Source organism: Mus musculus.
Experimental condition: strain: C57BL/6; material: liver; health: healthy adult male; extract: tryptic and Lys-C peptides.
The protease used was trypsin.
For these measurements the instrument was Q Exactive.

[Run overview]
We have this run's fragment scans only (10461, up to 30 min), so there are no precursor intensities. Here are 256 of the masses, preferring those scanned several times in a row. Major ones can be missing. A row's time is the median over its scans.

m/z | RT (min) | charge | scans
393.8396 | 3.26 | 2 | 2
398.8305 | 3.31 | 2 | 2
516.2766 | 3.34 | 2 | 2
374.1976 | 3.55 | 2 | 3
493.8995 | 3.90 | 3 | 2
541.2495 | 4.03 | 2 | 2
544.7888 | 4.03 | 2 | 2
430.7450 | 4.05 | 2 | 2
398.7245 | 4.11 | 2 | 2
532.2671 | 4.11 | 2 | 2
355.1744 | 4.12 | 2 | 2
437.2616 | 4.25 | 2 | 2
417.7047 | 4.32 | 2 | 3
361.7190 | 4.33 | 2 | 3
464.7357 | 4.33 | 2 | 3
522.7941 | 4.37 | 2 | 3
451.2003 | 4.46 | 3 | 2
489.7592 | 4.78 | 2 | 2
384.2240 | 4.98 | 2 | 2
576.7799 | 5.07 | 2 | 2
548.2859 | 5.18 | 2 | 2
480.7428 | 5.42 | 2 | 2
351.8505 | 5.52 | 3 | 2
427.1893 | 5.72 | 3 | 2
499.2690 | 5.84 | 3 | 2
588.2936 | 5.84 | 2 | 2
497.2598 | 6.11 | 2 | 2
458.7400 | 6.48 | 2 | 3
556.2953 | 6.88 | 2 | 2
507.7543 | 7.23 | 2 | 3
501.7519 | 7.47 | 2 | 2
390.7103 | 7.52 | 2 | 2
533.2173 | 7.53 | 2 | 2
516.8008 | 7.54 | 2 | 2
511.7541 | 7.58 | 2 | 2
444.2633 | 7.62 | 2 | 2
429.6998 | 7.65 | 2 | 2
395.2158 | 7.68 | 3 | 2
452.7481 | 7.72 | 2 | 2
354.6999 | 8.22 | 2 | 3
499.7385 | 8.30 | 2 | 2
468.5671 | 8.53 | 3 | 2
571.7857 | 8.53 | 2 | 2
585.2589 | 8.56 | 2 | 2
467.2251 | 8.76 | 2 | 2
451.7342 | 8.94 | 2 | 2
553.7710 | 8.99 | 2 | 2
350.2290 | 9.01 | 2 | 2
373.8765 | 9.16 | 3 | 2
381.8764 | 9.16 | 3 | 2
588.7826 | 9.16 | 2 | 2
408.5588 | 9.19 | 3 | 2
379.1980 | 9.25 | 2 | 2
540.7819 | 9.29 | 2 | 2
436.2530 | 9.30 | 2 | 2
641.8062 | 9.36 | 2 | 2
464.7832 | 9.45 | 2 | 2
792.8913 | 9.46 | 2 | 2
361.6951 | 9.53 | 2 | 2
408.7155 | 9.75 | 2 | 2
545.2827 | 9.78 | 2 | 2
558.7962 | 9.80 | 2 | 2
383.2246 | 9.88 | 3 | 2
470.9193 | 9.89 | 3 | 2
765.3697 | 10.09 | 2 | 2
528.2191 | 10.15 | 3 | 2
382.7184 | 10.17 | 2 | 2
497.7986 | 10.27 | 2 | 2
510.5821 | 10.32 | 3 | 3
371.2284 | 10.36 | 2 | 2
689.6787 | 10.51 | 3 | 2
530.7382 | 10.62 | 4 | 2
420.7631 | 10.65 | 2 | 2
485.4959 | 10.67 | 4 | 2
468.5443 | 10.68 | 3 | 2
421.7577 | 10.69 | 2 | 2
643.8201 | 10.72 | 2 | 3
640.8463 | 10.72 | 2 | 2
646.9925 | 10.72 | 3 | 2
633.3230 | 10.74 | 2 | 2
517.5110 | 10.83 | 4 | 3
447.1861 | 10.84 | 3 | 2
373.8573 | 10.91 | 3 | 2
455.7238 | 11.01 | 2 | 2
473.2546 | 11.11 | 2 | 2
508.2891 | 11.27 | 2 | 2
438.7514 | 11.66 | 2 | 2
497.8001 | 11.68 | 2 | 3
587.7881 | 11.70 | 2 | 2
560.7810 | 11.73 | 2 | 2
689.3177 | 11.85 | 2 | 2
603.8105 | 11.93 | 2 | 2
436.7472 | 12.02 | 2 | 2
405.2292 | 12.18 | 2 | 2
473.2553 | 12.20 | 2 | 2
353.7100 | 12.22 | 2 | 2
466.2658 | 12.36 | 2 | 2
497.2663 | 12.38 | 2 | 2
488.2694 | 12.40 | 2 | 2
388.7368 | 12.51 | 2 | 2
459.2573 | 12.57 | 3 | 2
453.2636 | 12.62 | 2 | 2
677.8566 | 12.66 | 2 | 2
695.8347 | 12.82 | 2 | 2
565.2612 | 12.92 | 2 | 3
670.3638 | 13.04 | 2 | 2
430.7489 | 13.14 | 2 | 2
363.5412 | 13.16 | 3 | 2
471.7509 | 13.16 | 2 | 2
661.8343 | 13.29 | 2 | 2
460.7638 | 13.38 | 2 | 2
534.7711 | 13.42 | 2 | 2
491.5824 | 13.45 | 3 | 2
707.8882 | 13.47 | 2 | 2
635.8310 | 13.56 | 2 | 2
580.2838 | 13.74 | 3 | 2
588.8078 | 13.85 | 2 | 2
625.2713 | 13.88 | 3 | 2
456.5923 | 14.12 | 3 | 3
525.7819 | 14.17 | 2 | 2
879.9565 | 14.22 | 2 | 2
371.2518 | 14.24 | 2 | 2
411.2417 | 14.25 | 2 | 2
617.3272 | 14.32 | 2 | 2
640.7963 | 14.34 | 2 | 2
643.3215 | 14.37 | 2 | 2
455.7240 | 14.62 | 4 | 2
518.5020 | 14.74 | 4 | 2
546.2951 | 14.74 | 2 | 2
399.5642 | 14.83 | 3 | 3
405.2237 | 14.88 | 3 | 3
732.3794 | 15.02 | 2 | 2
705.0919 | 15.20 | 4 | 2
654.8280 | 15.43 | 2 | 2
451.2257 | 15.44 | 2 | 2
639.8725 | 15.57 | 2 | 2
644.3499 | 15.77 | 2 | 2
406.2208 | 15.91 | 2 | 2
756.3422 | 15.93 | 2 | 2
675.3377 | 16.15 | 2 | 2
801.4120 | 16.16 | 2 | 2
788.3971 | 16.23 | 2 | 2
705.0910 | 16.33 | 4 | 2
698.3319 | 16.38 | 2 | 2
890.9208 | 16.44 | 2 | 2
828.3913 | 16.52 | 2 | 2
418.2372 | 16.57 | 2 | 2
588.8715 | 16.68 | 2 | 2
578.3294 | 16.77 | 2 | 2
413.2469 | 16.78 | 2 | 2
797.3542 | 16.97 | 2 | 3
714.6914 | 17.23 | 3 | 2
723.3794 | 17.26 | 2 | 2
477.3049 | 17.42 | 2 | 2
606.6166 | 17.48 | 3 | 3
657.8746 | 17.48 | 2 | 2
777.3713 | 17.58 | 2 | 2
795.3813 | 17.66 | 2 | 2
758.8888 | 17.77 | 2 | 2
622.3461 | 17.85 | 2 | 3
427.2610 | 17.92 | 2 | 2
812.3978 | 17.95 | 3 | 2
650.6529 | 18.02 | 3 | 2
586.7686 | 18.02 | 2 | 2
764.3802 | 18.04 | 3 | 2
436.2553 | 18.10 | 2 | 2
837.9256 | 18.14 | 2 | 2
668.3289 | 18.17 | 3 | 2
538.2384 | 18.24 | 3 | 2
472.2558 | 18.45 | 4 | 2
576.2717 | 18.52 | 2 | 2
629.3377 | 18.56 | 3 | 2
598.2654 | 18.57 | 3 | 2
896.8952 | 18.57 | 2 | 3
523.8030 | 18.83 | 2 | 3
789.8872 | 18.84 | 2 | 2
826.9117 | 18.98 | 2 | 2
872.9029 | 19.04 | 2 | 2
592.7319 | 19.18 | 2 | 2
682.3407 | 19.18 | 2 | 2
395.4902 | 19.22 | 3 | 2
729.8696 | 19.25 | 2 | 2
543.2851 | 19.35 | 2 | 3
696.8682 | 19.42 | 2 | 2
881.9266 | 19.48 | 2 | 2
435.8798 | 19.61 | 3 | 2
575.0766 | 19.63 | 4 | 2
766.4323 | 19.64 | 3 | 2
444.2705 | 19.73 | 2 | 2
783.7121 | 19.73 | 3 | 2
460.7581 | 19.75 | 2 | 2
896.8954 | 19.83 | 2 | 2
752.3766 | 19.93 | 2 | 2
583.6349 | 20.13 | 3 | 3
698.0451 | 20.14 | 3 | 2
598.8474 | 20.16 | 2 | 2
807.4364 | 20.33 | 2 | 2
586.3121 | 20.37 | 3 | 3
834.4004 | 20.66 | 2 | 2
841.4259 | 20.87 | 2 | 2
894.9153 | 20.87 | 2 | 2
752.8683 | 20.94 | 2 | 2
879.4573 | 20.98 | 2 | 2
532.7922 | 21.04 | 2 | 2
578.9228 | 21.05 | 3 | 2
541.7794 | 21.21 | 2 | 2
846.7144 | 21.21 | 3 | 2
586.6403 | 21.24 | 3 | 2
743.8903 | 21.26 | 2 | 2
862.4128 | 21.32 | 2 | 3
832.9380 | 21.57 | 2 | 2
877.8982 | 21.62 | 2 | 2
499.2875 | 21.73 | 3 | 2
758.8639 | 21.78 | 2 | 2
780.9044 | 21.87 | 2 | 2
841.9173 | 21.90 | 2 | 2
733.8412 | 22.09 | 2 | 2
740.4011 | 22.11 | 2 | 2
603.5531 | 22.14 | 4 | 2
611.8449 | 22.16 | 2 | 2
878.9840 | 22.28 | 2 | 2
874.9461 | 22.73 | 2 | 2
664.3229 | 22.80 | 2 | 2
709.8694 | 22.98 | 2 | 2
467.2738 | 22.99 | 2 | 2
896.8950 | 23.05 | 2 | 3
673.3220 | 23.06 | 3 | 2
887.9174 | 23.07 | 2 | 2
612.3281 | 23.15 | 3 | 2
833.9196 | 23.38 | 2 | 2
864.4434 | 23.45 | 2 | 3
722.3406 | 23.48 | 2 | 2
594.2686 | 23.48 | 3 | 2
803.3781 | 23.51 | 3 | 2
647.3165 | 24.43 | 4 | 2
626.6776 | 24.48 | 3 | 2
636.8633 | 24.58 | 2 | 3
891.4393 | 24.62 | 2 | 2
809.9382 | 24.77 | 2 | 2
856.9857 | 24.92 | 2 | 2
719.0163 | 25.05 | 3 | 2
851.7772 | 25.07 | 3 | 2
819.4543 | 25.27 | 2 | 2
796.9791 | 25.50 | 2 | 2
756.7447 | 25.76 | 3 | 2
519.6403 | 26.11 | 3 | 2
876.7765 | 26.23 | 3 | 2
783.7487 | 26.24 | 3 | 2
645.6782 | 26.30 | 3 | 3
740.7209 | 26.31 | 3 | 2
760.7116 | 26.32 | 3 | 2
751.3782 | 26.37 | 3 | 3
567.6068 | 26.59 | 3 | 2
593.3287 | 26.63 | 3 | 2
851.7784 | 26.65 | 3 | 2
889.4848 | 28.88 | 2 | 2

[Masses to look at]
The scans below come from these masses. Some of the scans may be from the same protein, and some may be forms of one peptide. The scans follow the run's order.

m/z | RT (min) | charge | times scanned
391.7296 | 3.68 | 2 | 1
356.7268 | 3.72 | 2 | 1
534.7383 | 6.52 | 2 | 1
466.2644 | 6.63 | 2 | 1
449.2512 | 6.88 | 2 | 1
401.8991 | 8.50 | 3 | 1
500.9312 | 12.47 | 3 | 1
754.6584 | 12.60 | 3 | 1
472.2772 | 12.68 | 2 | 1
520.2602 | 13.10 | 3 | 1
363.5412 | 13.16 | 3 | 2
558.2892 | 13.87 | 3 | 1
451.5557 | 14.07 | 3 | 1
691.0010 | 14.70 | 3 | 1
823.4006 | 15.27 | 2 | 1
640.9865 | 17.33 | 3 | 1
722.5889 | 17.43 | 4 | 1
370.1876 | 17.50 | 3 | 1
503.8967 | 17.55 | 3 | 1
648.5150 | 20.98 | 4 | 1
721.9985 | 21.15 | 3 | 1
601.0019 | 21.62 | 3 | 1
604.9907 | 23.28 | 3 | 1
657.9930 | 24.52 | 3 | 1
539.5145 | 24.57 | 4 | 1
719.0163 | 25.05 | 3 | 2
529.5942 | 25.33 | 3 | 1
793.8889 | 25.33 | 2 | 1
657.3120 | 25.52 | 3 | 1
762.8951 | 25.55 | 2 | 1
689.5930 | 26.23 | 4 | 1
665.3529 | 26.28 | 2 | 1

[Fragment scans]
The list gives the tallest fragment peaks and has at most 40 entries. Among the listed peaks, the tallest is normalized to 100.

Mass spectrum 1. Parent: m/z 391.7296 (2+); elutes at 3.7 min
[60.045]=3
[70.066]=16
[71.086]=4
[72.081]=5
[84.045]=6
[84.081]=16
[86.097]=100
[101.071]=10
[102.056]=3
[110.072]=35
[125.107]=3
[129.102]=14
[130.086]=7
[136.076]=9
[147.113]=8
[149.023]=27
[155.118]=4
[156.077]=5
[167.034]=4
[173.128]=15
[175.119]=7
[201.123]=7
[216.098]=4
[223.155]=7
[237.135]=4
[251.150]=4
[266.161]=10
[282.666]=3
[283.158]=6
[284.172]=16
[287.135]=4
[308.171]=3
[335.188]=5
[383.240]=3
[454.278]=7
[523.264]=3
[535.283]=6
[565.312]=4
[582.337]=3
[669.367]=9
Match: LSQAVHK (confidence 99%)
Fragment matches: {"60.045": "immonium S", "72.081": "immonium V", "84.045": "immonium Q-NH3", "84.081": "immonium K-NH3", "86.097": "immonium L/I", "101.071": "immonium Q", "110.072": "immonium H", "129.102": "y1-H2O", "130.086": "y1-NH3", "147.113": "y1", "173.128": "a2", "201.123": "b2", "216.098": "int. SQ", "237.135": "int. VH", "266.161": "y2-H2O", "283.158": "y5-NH3++", "284.172": "y2", "287.135": "int. SQA", "308.171": "int. AVH", "335.188": "y6++", "383.240": "y3", "454.278": "y4", "565.312": "y5-NH3", "582.337": "y5", "669.367": "y6"}

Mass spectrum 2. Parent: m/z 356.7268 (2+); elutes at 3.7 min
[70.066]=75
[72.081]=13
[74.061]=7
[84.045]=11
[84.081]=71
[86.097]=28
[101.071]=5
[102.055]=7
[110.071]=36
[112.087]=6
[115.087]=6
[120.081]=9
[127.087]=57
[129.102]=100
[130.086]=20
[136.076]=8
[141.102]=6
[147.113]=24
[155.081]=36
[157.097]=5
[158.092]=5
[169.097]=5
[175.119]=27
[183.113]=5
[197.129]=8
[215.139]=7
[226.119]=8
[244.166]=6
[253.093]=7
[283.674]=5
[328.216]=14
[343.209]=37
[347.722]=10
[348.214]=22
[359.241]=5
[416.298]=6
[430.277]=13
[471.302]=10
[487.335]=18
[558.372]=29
Match: GPAALRK (confidence 99%)
Fragment matches: {"70.066": "immonium P", "84.081": "immonium K-NH3", "86.097": "immonium L/I", "112.087": "immonium R-NH3", "127.087": "a2", "129.102": "y1-H2O", "130.086": "y1-NH3", "141.102": "int. PA-CO", "147.113": "y1", "155.081": "b2", "169.097": "int. PA", "226.119": "b3", "283.674": "b6++", "328.216": "y6++", "347.722": "p-H2O++", "348.214": "p-NH3++", "416.298": "y3", "487.335": "y4", "558.372": "y5"}

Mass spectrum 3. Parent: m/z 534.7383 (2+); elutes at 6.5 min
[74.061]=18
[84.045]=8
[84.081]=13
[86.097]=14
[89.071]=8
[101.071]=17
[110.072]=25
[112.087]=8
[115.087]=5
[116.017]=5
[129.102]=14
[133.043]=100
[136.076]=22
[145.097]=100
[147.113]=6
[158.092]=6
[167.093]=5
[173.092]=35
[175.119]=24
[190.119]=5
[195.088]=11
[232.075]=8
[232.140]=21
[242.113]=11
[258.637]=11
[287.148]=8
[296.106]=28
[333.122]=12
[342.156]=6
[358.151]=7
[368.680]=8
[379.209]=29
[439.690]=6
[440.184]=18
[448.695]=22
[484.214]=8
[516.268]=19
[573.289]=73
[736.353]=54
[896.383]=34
Match: TAC[Carbamidomethyl]YGHFGR (confidence 99%)
Fragment matches: {"74.061": "a1", "110.072": "immonium H", "112.087": "immonium R-NH3", "133.043": "immonium C(cam)", "136.076": "immonium Y", "145.097": "a2", "158.092": "y1-NH3", "167.093": "int. GH-CO", "173.092": "b2", "175.119": "y1", "195.088": "int. GH", "232.075": "int. AC[Carbamidomethyl]", "232.140": "y2", "258.637": "y4++", "287.148": "y5++", "333.122": "b3", "342.156": "int. GHF", "358.151": "int. YGH", "368.680": "y6++", "379.209": "y3", "440.184": "y7-NH3++", "448.695": "y7++", "484.214": "y8++", "516.268": "y4", "573.289": "y5", "736.353": "y6", "896.383": "y7"}

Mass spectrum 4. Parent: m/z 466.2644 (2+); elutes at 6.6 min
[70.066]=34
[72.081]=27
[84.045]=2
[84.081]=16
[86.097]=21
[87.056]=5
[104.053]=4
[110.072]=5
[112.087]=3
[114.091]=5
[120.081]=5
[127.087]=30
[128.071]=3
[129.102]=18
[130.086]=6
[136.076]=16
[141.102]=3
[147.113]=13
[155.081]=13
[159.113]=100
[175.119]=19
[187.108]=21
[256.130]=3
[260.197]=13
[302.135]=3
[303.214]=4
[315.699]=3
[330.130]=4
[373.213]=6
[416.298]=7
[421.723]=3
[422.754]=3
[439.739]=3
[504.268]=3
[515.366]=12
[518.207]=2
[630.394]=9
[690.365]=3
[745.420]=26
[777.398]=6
Match: SVDDVIKR (confidence 99%)
Fragment matches: {"72.081": "immonium V", "84.081": "immonium K-NH3", "86.097": "immonium L/I", "112.087": "immonium R-NH3", "159.113": "a2", "175.119": "y1", "187.108": "b2", "302.135": "b3", "303.214": "y2", "315.699": "y5++", "330.130": "int. VDD", "373.213": "y6++", "416.298": "y3", "515.366": "y4", "630.394": "y5", "745.420": "y6"}

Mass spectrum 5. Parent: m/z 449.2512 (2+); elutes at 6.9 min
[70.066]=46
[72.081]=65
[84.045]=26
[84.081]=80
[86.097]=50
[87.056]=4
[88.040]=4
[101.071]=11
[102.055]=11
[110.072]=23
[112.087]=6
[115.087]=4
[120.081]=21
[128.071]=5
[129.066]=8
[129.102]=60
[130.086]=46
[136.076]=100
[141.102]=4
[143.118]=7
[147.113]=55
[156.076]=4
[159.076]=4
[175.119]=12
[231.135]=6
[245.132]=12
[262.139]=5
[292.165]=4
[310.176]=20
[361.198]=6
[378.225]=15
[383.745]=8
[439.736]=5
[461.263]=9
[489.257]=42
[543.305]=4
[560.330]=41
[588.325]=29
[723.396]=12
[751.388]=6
Match: RGFQVYK (confidence 95%)
Fragment matches: {"72.081": "immonium V", "84.045": "immonium Q-NH3", "84.081": "immonium K-NH3", "101.071": "immonium Q", "112.087": "immonium R-NH3", "120.081": "immonium F", "129.102": "y1-H2O", "130.086": "y1-NH3", "136.076": "immonium Y", "147.113": "y1", "245.132": "b4++", "292.165": "y2-H2O", "310.176": "y2", "361.198": "b3", "461.263": "a4", "489.257": "b4", "560.330": "a5", "588.325": "b5", "723.396": "a6", "751.388": "b6"}

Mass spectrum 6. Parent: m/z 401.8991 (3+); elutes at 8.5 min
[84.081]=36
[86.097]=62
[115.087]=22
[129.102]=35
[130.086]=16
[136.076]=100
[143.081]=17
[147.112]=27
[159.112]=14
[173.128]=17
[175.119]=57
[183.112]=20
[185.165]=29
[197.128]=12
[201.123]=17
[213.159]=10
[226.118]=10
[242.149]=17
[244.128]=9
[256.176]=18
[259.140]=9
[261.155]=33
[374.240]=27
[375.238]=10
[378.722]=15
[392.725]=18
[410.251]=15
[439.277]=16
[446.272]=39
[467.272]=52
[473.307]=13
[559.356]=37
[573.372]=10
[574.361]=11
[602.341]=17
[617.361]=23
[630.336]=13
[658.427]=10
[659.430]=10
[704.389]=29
Match: RVPGGYTVINK (confidence 99%)
Fragment matches: {"84.081": "immonium K-NH3", "86.097": "immonium L/I", "129.102": "y1-H2O", "130.086": "y1-NH3", "136.076": "immonium Y", "147.112": "y1", "173.128": "int. TV-CO", "183.112": "int. TV-H2O", "185.165": "int. VI-CO", "197.128": "int. VP", "201.123": "int. TV", "213.159": "int. VI", "244.128": "y2-NH3", "256.176": "b2", "261.155": "y2", "374.240": "y3", "410.251": "b4", "439.277": "a5", "467.272": "b5", "473.307": "y4", "574.361": "y5", "602.341": "p++", "630.336": "b6"}

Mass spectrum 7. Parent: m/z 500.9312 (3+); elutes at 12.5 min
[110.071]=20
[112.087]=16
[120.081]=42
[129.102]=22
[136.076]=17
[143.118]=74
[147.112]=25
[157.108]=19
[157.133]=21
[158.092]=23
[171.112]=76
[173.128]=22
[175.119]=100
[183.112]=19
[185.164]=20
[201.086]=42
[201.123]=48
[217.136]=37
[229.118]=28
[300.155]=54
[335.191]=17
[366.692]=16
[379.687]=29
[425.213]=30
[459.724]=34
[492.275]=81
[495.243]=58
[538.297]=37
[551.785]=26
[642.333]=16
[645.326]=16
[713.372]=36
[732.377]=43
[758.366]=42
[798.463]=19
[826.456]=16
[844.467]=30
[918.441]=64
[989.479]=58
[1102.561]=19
Match: VAEVLAGEGHLYSR (confidence 99%)
Fragment matches: {"110.071": "immonium H", "112.087": "immonium R-NH3", "136.076": "immonium Y", "143.118": "a2", "157.108": "y1-H2O", "158.092": "y1-NH3", "171.112": "b2", "175.119": "y1", "201.086": "int. AE", "201.123": "int. EV-CO", "229.118": "int. EV", "300.155": "b3", "366.692": "y6++", "425.213": "y3", "459.724": "y8++", "495.243": "y9++", "538.297": "y4", "551.785": "y10++", "732.377": "y6", "918.441": "y8", "989.479": "y9", "1102.561": "y10"}
Apparently also in the isolation window: RWEVAALR (2+), giving b5 642.333, b6 713.372, b7 826.456, y7 844.467

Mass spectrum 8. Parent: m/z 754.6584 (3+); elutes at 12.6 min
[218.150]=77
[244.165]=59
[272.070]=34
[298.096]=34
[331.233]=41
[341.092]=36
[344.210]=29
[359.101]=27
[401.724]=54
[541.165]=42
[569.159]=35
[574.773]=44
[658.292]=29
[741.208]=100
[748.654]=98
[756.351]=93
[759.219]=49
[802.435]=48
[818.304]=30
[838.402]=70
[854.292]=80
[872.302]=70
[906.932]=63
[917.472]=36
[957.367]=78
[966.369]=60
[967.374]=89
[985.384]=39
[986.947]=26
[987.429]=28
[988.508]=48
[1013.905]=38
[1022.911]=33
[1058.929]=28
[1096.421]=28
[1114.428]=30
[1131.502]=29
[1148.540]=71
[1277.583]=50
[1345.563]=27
Match: EC[Carbamidomethyl]C[Carbamidomethyl]HGDLLEC[Carbamidomethyl]ADDRAELAK (confidence 99%)
Fragment matches: {"218.150": "y2", "272.070": "b2-H2O", "298.096": "int. C[Carbamidomethyl]H", "331.233": "y3", "344.210": "y6++", "401.724": "y7++", "569.159": "b4-H2O", "574.773": "y10++", "741.208": "b6-H2O", "748.654": "p-H2O+++", "759.219": "b6", "802.435": "y7", "838.402": "y15++", "854.292": "b7-H2O", "872.302": "b7", "906.932": "y16++", "917.472": "y8", "957.367": "b16-H2O++", "966.369": "b16++", "967.374": "b8-H2O", "985.384": "b8", "986.947": "y17++", "988.508": "y9", "1013.905": "b17-H2O++", "1022.911": "b17++", "1096.421": "b9-H2O", "1114.428": "b9", "1131.502": "y10-NH3", "1148.540": "y10", "1277.583": "y11"}

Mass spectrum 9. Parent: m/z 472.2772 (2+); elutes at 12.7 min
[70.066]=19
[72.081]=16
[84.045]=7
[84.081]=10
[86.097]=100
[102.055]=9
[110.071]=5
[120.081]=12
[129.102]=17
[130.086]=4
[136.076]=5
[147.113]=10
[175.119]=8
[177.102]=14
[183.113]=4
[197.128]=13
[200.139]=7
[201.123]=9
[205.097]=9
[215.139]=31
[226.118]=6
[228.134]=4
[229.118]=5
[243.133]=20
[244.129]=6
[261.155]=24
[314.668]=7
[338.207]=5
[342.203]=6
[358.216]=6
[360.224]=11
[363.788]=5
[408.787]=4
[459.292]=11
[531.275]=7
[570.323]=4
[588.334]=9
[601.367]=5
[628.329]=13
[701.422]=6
Match: ELLEVVNK (confidence 99%)
Fragment matches: {"72.081": "immonium V", "84.045": "immonium E-H2O", "84.081": "immonium K-NH3", "86.097": "immonium L/I", "102.055": "a1", "129.102": "y1-H2O", "130.086": "y1-NH3", "147.113": "y1", "201.123": "int. EV-CO", "215.139": "a2", "229.118": "int. EV", "243.133": "b2", "244.129": "y2-NH3", "261.155": "y2", "338.207": "b3-H2O", "342.203": "int. LEV", "360.224": "y3", "459.292": "y4", "570.323": "y5-H2O", "588.334": "y5", "701.422": "y6"}

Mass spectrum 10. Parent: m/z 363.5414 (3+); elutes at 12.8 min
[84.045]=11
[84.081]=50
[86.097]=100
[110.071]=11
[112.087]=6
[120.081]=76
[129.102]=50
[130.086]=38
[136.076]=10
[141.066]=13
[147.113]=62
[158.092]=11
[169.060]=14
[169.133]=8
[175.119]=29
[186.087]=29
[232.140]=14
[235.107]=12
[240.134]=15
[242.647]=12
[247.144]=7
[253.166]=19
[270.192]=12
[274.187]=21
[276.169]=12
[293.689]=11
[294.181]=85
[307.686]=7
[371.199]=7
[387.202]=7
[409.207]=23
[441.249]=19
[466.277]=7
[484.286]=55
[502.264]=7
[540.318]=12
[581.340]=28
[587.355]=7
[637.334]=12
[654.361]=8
Match: FPVTGLIEGR (confidence 90%)
Fragment matches: {"84.045": "immonium E-H2O", "86.097": "immonium L/I", "112.087": "immonium R-NH3", "120.081": "immonium F", "158.092": "y1-NH3", "175.119": "y1", "232.140": "y2", "294.181": "y5++", "502.264": "b5", "587.355": "y5"}

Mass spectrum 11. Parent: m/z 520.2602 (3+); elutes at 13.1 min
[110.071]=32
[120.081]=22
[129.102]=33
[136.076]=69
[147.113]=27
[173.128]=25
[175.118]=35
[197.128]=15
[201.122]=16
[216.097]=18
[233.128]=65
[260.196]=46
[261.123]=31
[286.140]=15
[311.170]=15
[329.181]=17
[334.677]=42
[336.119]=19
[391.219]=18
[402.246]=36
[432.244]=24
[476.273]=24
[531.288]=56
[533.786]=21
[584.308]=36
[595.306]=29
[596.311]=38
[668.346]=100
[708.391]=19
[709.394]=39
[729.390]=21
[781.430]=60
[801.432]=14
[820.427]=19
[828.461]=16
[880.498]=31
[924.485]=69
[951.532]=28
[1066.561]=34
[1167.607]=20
Match: MPYTDAVIHEVQR (confidence 99%)
Fragment matches: {"110.071": "immonium H", "136.076": "immonium Y", "175.118": "y1", "233.128": "int. PY-CO", "261.123": "int. PY", "286.140": "int. DAV", "334.677": "y5++", "391.219": "y6++", "402.246": "y3", "432.244": "y7-NH3++", "476.273": "y8++", "531.288": "y4", "533.786": "y9++", "584.308": "y10++", "668.346": "y5", "781.430": "y6", "880.498": "y7", "951.532": "y8", "1066.561": "y9", "1167.607": "y10"}

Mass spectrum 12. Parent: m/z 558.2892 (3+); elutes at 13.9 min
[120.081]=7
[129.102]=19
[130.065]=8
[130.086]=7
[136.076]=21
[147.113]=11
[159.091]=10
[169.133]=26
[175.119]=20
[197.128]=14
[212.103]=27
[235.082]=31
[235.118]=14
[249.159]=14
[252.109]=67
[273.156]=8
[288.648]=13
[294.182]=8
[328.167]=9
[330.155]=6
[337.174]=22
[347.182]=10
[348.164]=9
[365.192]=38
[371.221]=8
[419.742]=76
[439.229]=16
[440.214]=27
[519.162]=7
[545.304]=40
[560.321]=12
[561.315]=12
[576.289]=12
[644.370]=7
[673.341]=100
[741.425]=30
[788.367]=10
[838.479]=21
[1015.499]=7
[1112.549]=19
Match: NHLPVPNLDPHTYR (confidence 99%)
Fragment matches: {"136.076": "immonium Y", "169.133": "int. PV-CO", "175.119": "y1", "197.128": "int. PV", "212.103": "int. PN", "235.082": "b2-NH3", "235.118": "int. PH", "252.109": "b2", "288.648": "y4++", "294.182": "int. PVP", "328.167": "y5-H2O++", "337.174": "y5++", "347.182": "b3-H2O", "348.164": "b3-NH3", "365.192": "b3", "439.229": "y3", "440.214": "int. PNLD", "561.315": "b5", "576.289": "y4", "673.341": "y5", "788.367": "y6", "1015.499": "y8", "1112.549": "y9"}

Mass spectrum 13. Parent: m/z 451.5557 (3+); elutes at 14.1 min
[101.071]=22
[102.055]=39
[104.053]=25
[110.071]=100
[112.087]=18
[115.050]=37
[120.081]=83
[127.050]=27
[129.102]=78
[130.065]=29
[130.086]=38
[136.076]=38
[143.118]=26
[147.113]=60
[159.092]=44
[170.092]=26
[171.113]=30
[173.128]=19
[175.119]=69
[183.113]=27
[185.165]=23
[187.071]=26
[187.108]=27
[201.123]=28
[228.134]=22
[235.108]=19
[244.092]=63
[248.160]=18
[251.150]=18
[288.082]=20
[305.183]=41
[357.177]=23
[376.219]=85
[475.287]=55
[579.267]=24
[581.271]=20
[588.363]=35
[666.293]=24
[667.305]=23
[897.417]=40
Match: LGGEVSC[Cysteinyl]LVAGTK (confidence 90%)
Fragment matches: {"102.055": "immonium E", "129.102": "y1-H2O", "130.086": "y1-NH3", "143.118": "a2", "147.113": "y1", "171.113": "b2", "228.134": "b3", "244.092": "int. GGE", "248.160": "y2", "305.183": "y3", "357.177": "b4", "376.219": "y4", "475.287": "y5", "897.417": "y8"}

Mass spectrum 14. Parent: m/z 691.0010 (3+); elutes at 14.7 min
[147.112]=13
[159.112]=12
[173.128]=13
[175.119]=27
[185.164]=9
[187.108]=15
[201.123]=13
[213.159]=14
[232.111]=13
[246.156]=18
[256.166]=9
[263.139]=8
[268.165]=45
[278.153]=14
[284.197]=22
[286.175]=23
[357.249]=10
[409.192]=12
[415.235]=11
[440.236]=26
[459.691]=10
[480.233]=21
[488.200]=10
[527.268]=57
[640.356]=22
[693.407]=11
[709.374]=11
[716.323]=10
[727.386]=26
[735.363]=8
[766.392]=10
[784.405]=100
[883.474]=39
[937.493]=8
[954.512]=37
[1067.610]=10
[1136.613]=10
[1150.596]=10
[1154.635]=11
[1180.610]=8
Match: VSVVLGGDHSLAVGSISGHAR and an iron(III) ion in place of three protons (+52.911 Da), position not fixed by the fragments (confidence 90%)
Fragment matches: {"159.112": "a2", "173.128": "int. SL-CO", "175.119": "y1", "185.164": "int. VL-CO", "187.108": "b2", "201.123": "int. SL", "213.159": "int. VL", "246.156": "y2", "268.165": "b3-H2O", "284.197": "int. LAV", "286.175": "b3", "440.236": "y4", "527.268": "y5", "640.356": "y6", "709.374": "y7-H2O", "716.323": "b15++", "727.386": "y7", "766.392": "y8-H2O", "784.405": "y8", "883.474": "y9", "937.493": "y10-NH3", "954.512": "y10", "1136.613": "y12-H2O", "1154.635": "y12"}

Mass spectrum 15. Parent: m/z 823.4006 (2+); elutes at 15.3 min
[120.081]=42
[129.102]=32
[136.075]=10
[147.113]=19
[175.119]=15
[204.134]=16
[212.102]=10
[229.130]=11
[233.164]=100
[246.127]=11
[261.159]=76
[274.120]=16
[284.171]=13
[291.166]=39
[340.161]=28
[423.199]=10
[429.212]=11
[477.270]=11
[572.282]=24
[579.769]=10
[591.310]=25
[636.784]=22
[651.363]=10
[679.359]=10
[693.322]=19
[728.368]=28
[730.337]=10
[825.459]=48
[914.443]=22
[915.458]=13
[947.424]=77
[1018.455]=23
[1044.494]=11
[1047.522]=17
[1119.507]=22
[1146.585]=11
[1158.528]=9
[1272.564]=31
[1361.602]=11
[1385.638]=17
Match: IFINN[Deamidated]EWHNSVSGK (confidence 90%)
Fragment matches: {"120.081": "immonium F", "129.102": "y1-H2O", "147.113": "y1", "204.134": "y2", "233.164": "a2", "261.159": "b2", "291.166": "y3", "477.270": "y5", "579.769": "y10++", "591.310": "y6", "636.784": "y11++", "693.322": "y12++", "728.368": "y7", "914.443": "y8", "1158.528": "y10", "1272.564": "y11", "1385.638": "y12"}

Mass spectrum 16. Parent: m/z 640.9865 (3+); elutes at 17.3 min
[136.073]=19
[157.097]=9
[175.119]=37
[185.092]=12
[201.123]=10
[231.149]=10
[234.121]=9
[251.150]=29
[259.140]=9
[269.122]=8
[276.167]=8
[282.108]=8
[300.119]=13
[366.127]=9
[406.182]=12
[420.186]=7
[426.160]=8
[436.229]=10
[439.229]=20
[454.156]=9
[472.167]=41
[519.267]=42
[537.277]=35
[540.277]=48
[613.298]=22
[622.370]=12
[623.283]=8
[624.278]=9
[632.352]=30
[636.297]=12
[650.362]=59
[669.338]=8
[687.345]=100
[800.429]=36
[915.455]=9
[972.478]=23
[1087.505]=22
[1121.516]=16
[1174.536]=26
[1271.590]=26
Match: IHGQTIPSDGDIFTYTR (confidence 99%)
Fragment matches: {"136.073": "immonium Y", "157.097": "int. PS-CO", "175.119": "y1", "185.092": "int. PS", "251.150": "b2", "259.140": "y2-NH3", "276.167": "y2", "282.108": "int. PSD-H2O", "300.119": "int. PSD", "436.229": "b4", "439.229": "y3", "472.167": "int. PSDGD", "519.267": "b5-H2O", "537.277": "b5", "540.277": "y4", "622.370": "a6", "632.352": "b6-H2O", "636.297": "y11++", "650.362": "b6", "669.338": "y5-H2O", "687.345": "y5", "800.429": "y6", "915.455": "y7", "972.478": "y8", "1087.505": "y9", "1121.516": "b11", "1174.536": "y10", "1271.590": "y11"}

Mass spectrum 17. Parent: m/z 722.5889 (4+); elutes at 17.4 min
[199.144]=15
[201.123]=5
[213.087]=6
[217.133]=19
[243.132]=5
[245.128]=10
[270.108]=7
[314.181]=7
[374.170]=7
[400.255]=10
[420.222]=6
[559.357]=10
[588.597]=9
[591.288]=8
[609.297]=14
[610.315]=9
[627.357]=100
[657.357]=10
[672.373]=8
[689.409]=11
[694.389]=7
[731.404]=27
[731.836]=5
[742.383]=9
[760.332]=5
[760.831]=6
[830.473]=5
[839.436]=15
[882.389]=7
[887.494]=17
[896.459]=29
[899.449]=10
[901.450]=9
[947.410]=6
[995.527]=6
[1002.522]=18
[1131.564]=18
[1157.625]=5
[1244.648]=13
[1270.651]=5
Match: PFESIDQGHVTHNWDEVGPDPNQLR (confidence 90%)
Fragment matches: {"201.123": "int. SI", "213.087": "int. PD", "217.133": "a2", "245.128": "b2", "270.108": "int. GPD", "314.181": "y5++", "374.170": "b3", "420.222": "y7++", "588.597": "b15+++", "627.357": "y5", "731.836": "b13++", "742.383": "y6", "839.436": "y7", "882.389": "b15++", "896.459": "y8", "995.527": "y9"}

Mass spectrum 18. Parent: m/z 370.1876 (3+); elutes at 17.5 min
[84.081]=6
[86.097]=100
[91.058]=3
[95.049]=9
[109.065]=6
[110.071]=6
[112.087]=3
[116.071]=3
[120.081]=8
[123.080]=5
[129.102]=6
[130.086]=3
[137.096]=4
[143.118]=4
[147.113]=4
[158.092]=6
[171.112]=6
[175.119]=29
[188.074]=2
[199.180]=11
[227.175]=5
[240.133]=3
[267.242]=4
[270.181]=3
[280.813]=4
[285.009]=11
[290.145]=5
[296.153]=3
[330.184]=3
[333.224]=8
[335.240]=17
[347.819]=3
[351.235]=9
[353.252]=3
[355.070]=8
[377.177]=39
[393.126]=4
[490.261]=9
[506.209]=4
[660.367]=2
Match: LLC[Cysteinyl]GLLSDR (confidence 90%)
Fragment matches: {"86.097": "immonium L/I", "112.087": "immonium R-NH3", "143.118": "int. GL-CO", "158.092": "y1-NH3", "171.112": "int. GL", "175.119": "y1", "199.180": "a2", "227.175": "b2", "290.145": "y2", "377.177": "y3", "393.126": "int. LC[Cysteinyl]G", "490.261": "y4", "506.209": "b4", "660.367": "y6"}

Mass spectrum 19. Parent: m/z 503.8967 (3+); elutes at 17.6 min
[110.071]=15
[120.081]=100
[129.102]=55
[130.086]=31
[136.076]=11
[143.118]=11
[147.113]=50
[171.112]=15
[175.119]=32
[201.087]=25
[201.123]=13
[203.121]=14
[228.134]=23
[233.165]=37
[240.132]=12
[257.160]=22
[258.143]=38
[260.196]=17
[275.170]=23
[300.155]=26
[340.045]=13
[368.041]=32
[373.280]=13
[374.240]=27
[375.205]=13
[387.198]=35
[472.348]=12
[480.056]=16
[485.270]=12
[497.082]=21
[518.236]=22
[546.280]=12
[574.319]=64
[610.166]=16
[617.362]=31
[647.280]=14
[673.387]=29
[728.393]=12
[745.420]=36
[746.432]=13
Match: ANEELAGVVAEVQK + an iron(III) ion in place of three protons (+52.911 Da) (site open) (confidence 90%)
Fragment matches: {"129.102": "y1-H2O", "130.086": "y1-NH3", "147.113": "y1", "228.134": "int. AGV", "257.160": "y2-H2O", "258.143": "y2-NH3", "275.170": "y2", "300.155": "int. VAE", "340.045": "a3", "368.041": "b3", "374.240": "y3", "480.056": "b4-NH3", "485.270": "y4-H2O", "497.082": "b4", "574.319": "y5", "610.166": "b5", "673.387": "y6"}

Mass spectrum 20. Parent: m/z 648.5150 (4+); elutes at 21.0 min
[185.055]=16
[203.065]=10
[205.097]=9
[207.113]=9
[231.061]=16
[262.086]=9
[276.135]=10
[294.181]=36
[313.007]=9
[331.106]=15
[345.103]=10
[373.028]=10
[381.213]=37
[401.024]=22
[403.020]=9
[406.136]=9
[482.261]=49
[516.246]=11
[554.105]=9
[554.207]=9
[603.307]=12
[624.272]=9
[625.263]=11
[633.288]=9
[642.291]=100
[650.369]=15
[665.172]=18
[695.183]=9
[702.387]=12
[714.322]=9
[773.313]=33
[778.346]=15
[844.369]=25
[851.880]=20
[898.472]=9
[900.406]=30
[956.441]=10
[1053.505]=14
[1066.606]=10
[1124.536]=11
Match: no confident match

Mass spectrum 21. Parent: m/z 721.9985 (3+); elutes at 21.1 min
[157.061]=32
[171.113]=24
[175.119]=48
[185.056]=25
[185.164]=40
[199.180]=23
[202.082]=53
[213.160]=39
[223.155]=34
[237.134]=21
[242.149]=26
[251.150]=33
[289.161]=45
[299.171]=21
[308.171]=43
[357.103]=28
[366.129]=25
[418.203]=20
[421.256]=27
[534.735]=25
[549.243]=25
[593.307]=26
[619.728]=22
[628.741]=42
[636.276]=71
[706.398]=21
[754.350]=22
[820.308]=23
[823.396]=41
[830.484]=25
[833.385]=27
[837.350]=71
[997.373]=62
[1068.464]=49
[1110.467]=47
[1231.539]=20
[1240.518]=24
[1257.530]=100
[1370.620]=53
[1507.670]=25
Match: SNN[Deamidated]GLAVHIFLC[Carbamidomethyl]NSSMENR (confidence 90%)
Fragment matches: {"171.113": "int. GL", "175.119": "y1", "185.056": "b2-NH3", "202.082": "b2", "223.155": "int. HI-CO", "237.134": "int. VH", "242.149": "int. GLA", "251.150": "int. HI", "289.161": "y2", "308.171": "int. AVH", "357.103": "b4-NH3", "418.203": "y3", "421.256": "int. LAVH", "549.243": "y4", "636.276": "y5", "837.350": "y7", "997.373": "y8", "1110.467": "y9", "1240.518": "y10-NH3", "1257.530": "y10", "1370.620": "y11", "1507.670": "y12"}

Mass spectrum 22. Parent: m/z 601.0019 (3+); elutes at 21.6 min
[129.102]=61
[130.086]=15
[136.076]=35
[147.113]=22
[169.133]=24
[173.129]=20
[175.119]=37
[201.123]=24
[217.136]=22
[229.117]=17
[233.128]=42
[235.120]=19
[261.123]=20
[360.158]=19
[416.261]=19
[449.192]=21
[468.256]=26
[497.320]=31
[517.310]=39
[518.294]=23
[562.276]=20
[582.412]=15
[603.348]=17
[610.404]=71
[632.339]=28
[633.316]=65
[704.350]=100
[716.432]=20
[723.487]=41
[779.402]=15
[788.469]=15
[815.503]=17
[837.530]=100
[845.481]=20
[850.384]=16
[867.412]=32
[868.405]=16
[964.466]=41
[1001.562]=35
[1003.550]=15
Match: RQLVLLNPYAALC[Carbamidomethyl]NR (confidence 99%)
Fragment matches: {"136.076": "immonium Y", "175.119": "y1", "233.128": "int. PY-CO", "261.123": "int. PY", "449.192": "y3", "497.320": "b4", "562.276": "y4", "582.412": "a5", "610.404": "b5", "633.316": "y5", "704.350": "y6", "723.487": "b6", "837.530": "b7", "850.384": "y7-NH3", "867.412": "y7", "964.466": "y8"}

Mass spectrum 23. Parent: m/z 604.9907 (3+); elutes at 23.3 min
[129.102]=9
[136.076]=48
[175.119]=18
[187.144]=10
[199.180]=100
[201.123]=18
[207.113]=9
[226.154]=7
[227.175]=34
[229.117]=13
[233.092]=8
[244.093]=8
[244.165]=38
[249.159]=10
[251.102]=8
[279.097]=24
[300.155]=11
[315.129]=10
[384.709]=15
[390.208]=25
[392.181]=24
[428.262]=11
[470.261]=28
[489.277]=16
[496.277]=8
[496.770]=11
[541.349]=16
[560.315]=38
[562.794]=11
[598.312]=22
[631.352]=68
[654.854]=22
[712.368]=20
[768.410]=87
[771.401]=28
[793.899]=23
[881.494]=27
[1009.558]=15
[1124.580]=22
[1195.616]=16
Match: LLYDLADQLHAAVGASR (confidence 99%)
Fragment matches: {"136.076": "immonium Y", "175.119": "y1", "199.180": "a2", "201.123": "int. DL-CO", "227.175": "b2", "229.117": "int. DL", "244.093": "int. DQ", "251.102": "int. YD-CO", "279.097": "int. YD", "300.155": "int. DLA", "315.129": "int. ADQ", "384.709": "y8++", "390.208": "y4", "392.181": "int. LYD", "489.277": "y5", "496.277": "y10-H2O++", "496.770": "y10-NH3++", "560.315": "y6", "562.794": "y11++", "598.312": "y12++", "631.352": "y7", "654.854": "y13++", "768.410": "y8", "793.899": "y15++", "881.494": "y9", "1009.558": "y10", "1124.580": "y11", "1195.616": "y12"}

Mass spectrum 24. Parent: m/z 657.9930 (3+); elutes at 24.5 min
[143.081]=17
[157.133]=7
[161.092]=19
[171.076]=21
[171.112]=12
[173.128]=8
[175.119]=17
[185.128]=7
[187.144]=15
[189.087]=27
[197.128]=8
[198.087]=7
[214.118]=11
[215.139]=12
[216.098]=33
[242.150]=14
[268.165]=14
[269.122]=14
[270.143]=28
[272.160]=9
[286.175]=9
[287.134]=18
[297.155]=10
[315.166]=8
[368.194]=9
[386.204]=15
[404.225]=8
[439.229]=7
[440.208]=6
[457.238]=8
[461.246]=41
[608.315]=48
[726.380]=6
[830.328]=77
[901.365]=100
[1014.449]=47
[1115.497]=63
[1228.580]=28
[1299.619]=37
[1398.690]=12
Match: STVNTAVALTLAC[Cysteinyl]FGTQR (confidence 90%)
Fragment matches: {"157.133": "int. AL-CO", "161.092": "a2", "171.076": "b2-H2O", "171.112": "int. AV", "175.119": "y1", "185.128": "int. AL", "187.144": "int. LT-CO", "189.087": "b2", "197.128": "int. LT-H2O", "198.087": "int. NT-H2O", "214.118": "int. VN", "215.139": "int. LT", "216.098": "int. NT", "242.150": "int. AVA", "268.165": "int. ALT-H2O", "269.122": "int. NTA-H2O", "270.143": "b3-H2O", "272.160": "int. TAV", "286.175": "int. ALT", "287.134": "int. NTA", "297.155": "int. TVN-H2O", "315.166": "int. TVN", "386.204": "int. VNTA", "404.225": "y3", "461.246": "y4", "608.315": "y5", "726.380": "b8-H2O", "830.328": "y6", "901.365": "y7", "1014.449": "y8", "1115.497": "y9", "1228.580": "y10", "1299.619": "y11", "1398.690": "y12"}

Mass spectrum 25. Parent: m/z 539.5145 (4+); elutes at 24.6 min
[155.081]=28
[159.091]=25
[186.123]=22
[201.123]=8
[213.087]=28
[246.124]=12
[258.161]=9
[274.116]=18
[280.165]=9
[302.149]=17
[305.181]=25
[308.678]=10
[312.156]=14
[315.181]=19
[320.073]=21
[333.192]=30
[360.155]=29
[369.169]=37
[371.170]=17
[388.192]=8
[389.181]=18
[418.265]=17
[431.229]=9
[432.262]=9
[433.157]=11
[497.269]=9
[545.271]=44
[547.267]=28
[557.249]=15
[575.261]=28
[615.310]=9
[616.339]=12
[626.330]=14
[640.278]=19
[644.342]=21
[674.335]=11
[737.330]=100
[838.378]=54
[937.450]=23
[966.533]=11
Match: GKFPDVPGFSWVTPC[Cysteinyl]ISAK (confidence 90%)
Fragment matches: {"155.081": "int. PG", "159.091": "immonium W", "186.123": "b2", "201.123": "y2-NH3", "213.087": "int. PD", "246.124": "int. SW-CO", "274.116": "int. SW", "302.149": "int. PGF", "305.181": "y3", "312.156": "int. PDV", "315.181": "b3-H2O", "320.073": "int. PC[Cysteinyl]", "333.192": "b3", "360.155": "int. FPD", "369.169": "y6++", "389.181": "int. PGFS", "418.265": "y4", "433.157": "int. PC[Cysteinyl]I", "545.271": "b5", "575.261": "int. PGFSW", "626.330": "b6-H2O", "640.278": "y5", "644.342": "b6", "737.330": "y6", "838.378": "y7", "937.450": "y8"}

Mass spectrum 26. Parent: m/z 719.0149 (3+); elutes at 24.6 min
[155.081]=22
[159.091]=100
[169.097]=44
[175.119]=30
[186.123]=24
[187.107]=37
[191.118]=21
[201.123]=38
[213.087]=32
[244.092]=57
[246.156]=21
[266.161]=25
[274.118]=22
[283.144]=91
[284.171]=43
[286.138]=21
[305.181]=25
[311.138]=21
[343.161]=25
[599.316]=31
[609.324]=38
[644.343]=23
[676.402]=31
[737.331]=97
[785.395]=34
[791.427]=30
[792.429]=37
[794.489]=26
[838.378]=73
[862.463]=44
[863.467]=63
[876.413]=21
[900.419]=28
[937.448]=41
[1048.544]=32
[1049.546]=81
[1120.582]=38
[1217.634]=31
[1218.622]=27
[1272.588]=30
Match: GKFPDVPGFSWVTPC[Cysteinyl]ISAK (confidence 40%)
Fragment matches: {"159.091": "immonium W", "169.097": "b2-NH3", "186.123": "b2", "201.123": "y2-NH3", "305.181": "y3", "644.343": "b6", "737.331": "y6", "838.378": "y7", "937.448": "y8"}

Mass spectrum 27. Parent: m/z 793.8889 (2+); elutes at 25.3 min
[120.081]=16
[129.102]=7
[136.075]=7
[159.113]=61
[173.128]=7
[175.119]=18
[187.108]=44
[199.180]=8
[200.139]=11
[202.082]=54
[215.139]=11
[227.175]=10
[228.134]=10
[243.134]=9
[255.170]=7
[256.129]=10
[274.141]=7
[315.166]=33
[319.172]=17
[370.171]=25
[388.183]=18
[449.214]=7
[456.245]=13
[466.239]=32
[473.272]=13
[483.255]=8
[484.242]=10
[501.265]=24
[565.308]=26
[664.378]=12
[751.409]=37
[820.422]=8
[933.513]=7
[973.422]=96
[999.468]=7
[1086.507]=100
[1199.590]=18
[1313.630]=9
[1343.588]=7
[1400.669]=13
Match: SVSNIIC[Cysteinyl]SVVFGSR (confidence 90%)
Fragment matches: {"120.081": "immonium F", "159.113": "a2", "175.119": "y1", "187.108": "b2", "199.180": "int. II-CO", "200.139": "int. NI-CO", "202.082": "int. SN", "227.175": "int. II", "228.134": "int. NI", "256.129": "b3-H2O", "274.141": "b3", "315.166": "int. SNI", "319.172": "y3", "370.171": "b4-H2O", "388.183": "b4", "449.214": "y4-NH3", "466.239": "y4", "473.272": "a5", "483.255": "b5-H2O", "484.242": "b5-NH3", "501.265": "b5", "565.308": "y5", "664.378": "y6", "751.409": "y7", "973.422": "y8", "1086.507": "y9", "1199.590": "y10", "1313.630": "y11", "1400.669": "y12"}

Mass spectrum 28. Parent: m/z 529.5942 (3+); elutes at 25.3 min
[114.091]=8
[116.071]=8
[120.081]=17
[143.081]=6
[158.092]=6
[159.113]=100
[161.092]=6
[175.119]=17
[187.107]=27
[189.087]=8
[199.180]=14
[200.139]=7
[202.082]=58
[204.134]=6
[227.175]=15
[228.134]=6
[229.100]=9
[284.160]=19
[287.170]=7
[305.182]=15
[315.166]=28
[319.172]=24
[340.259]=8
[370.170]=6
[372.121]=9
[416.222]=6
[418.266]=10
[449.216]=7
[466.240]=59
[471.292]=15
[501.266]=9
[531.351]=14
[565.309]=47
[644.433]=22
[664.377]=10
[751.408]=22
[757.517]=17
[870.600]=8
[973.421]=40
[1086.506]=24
Same neutral mass as scan 27, at another charge and at about the same time. The peaks in common include that scan's y1, y3, y4, y5, y6, y7, y8 and y9.
Match: SVSNIIC[Cysteinyl]SVVFGSR (confidence 90%)
Fragment matches: {"120.081": "immonium F", "158.092": "y1-NH3", "159.113": "a2", "175.119": "y1", "187.107": "b2", "199.180": "int. II-CO", "200.139": "int. NI-CO", "202.082": "int. SN", "227.175": "int. II", "228.134": "int. NI", "315.166": "int. SNI", "319.172": "y3", "370.170": "b4-H2O", "449.216": "y4-NH3", "466.240": "y4", "501.266": "b5", "565.309": "y5", "664.377": "y6", "751.408": "y7", "973.421": "y8", "1086.506": "y9"}

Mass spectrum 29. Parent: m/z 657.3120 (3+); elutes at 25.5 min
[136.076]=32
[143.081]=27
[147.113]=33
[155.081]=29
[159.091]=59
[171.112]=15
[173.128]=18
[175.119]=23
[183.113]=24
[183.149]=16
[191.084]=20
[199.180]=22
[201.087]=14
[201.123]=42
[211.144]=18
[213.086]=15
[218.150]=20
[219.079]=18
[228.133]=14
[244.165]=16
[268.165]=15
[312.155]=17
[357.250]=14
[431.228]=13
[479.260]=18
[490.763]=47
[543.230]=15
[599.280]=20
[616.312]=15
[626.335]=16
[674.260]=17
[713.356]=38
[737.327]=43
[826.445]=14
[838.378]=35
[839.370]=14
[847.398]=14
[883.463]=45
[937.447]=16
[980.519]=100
Match: FPDVPGFSWVTPC[Cysteinyl]ISAK (confidence 35%)
Fragment matches: {"147.113": "y1", "159.091": "immonium W", "201.123": "y2-NH3", "218.150": "y2", "312.155": "int. PDV", "737.327": "y6", "838.378": "y7", "847.398": "b8", "937.447": "y8"}

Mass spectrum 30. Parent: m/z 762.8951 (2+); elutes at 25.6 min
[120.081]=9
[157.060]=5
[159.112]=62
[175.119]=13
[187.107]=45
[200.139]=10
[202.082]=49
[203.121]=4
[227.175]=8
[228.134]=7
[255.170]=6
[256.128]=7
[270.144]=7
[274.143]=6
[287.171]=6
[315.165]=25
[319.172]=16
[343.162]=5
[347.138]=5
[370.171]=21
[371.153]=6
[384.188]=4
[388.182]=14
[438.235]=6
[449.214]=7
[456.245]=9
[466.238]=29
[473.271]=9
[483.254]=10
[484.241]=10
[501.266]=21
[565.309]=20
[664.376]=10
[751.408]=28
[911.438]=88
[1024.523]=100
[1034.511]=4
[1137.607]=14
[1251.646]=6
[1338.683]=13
Relative to scan 28, the neutral mass is about 61.99 Da lighter. Shared peaks include scan 28's b2, b5, y1, y3, y4, y5, y6 and y7. Shifted by that mass: scan 28's y8 to 911.438, y9 to 1024.523.
Match: SVSNIIC[Carbamidomethyl]SVVFGSR (confidence 99%)
Fragment matches: {"120.081": "immonium F", "159.112": "a2", "175.119": "y1", "187.107": "b2", "200.139": "int. NI-CO", "202.082": "int. SN", "227.175": "int. II", "228.134": "int. NI", "256.128": "b3-H2O", "315.165": "int. SNI", "319.172": "y3", "347.138": "int. C[Carbamidomethyl]SV", "370.171": "b4-H2O", "371.153": "b4-NH3", "388.182": "b4", "449.214": "y4-NH3", "466.238": "y4", "473.271": "a5", "483.254": "b5-H2O", "484.241": "b5-NH3", "501.266": "b5", "565.309": "y5", "664.376": "y6", "751.408": "y7", "911.438": "y8", "1024.523": "y9", "1137.607": "y10", "1251.646": "y11", "1338.683": "y12"}

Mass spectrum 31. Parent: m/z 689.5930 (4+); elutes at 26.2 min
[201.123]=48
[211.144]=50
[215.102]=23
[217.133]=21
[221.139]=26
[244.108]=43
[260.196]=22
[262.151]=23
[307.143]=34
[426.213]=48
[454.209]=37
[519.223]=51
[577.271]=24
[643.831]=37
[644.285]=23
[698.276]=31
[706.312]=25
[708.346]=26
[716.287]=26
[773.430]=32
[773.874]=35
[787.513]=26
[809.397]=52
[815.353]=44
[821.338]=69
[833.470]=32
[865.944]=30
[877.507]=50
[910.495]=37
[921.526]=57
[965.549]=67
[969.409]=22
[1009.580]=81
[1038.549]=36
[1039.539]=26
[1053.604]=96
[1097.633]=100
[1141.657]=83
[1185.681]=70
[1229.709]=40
Match: EVGWEDVPIIAMETFGAHSFHAAIK (confidence 90%)
Fragment matches: {"201.123": "a2", "260.196": "y2", "454.209": "b4-H2O", "643.831": "y12++", "698.276": "b6-H2O", "708.346": "y13++", "716.287": "b6", "773.430": "y7", "773.874": "y14++", "809.397": "y15++", "815.353": "b7", "865.944": "y16++", "910.495": "y8", "1038.549": "y10"}

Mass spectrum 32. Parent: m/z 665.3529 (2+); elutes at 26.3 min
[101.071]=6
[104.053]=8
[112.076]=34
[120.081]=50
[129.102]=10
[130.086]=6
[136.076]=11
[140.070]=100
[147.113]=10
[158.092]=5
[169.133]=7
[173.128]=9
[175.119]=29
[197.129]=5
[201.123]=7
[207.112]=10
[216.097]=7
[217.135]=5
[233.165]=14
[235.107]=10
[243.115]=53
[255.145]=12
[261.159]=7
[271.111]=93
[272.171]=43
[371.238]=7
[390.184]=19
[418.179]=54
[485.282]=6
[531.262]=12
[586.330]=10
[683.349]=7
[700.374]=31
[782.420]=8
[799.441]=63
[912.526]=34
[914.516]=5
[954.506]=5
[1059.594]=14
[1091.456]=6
Match: [Acetyl]-PMFIVNTNVPR (confidence 99%)
Fragment matches: {"104.053": "immonium M", "112.076": "a1", "120.081": "immonium F", "140.070": "b1", "158.092": "y1-NH3", "169.133": "int. VP-CO", "175.119": "y1", "197.129": "int. VP", "216.097": "int. NT", "233.165": "int. FI-CO", "243.115": "a2", "255.145": "y2-NH3", "261.159": "int. FI", "271.111": "b2", "272.171": "y2", "371.238": "y3", "390.184": "a3", "418.179": "b3", "485.282": "y4", "531.262": "b4", "586.330": "y5", "683.349": "y6-NH3", "700.374": "y6", "782.420": "y7-NH3", "799.441": "y7", "912.526": "y8", "1059.594": "y9"}

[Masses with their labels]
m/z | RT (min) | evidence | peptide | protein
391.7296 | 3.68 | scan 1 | LSQAVHK | Serpina1e (or a close relative)
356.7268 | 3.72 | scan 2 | GPAALRK | Arg1
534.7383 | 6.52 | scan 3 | TAC[Carbamidomethyl]YGHFGR | Mat1a
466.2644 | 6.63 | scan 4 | SVDDVIKR | Aldh1a1
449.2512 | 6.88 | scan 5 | RGFQVYK | Cyc1
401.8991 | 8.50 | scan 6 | RVPGGYTVINK | Hgd
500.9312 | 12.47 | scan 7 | VAEVLAGEGHLYSR | Fasn
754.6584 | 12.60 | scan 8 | EC[Carbamidomethyl]C[Carbamidomethyl]HGDLLEC[Carbamidomethyl]ADDRAELAK | Alb
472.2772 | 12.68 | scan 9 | ELLEVVNK | Mat1a
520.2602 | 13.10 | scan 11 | MPYTDAVIHEVQR | Cyp2f2
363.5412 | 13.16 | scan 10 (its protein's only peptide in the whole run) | FPVTGLIEGR | Myom1 (rests on one peptide)
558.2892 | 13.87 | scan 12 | NHLPVPNLDPHTYR | Suox
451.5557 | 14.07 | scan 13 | LGGEVSC[Cysteinyl]LVAGTK | Etfa
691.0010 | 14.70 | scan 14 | VSVVLGGDHSLAVGSISGHAR and an iron(III) ion in place of three protons (+52.911 Da), position not fixed by the fragments | Arg1
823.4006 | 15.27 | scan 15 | IFINN[Deamidated]EWHNSVSGK | Aldh1a1
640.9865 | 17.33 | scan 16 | IHGQTIPSDGDIFTYTR | Aldh1a1
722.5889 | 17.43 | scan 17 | PFESIDQGHVTHNWDEVGPDPNQLR | Hgd
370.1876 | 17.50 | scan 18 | LLC[Cysteinyl]GLLSDR | Mif
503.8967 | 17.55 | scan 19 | ANEELAGVVAEVQK, carrying an iron(III) ion in place of three protons (+52.911 Da) at an undetermined site | Arg1
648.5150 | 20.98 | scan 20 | not assigned | -
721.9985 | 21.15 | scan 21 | SNN[Deamidated]GLAVHIFLC[Carbamidomethyl]NSSMENR | Hgd
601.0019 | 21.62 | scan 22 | RQLVLLNPYAALC[Carbamidomethyl]NR | Ttc36
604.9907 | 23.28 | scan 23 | LLYDLADQLHAAVGASR | Etfa
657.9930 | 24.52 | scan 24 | STVNTAVALTLAC[Cysteinyl]FGTQR | Arg1
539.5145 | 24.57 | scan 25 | GKFPDVPGFSWVTPC[Cysteinyl]ISAK | Arg1
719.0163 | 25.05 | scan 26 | GKFPDVPGFSWVTPC[Cysteinyl]ISAK (only a guess) | Arg1, if the peptide is right
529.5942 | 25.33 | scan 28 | SVSNIIC[Cysteinyl]SVVFGSR | Cyp2f2
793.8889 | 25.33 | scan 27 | SVSNIIC[Cysteinyl]SVVFGSR | Cyp2f2
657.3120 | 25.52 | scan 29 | FPDVPGFSWVTPC[Cysteinyl]ISAK (only a guess) | Arg1, if the peptide is right
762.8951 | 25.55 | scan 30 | SVSNIIC[Carbamidomethyl]SVVFGSR | Cyp2f2
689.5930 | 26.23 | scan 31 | EVGWEDVPIIAMETFGAHSFHAAIK | Sds
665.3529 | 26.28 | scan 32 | [Acetyl]-PMFIVNTNVPR | Mif

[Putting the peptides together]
- Scans 2, 14, 19, 24 and 25: 5 peptides of Arginase-1 (Arg1, Q61176). These scans cover residues 27-33, 76-89, 93-113, 154-172 and 291-308 of its 323 residues. Scans 26 and 29 may belong here too.
- Scans 3 and 9: 2 peptides of S-adenosylmethionine synthase isoform type-1 (Mat1a, Q91X83). These scans cover residues 345-352 and 375-383 of its 396 residues.
- Scans 4, 15 and 16: 3 peptides of Aldehyde dehydrogenase 1A1 (Aldh1a1, P24549). These scans cover residues 23-36, 140-156 and 413-420 of its 501 residues.
- Scans 6, 17 and 21: 3 peptides of Homogentisate 1,2-dioxygenase (Hgd, O09173). These scans cover residues 72-96, 127-145 and 238-248 of its 445 residues.
- Scans 11, 27, 28 and 30: 2 peptides of Cytochrome P450 2F2 (Cyp2f2, P33267). These scans cover residues 174-187 and 346-358 of its 491 residues.
- Scans 13 and 23: 2 peptides of Electron transfer flavoprotein subunit alpha, mitochondrial (Etfa, Q99LC5). These scans cover residues 47-59 and 233-249 of its 333 residues.
- Scans 18 and 32: 2 peptides of Macrophage migration inhibitory factor (Mif, P34884). These scans cover residues 2-12 and 79-87 of its 115 residues.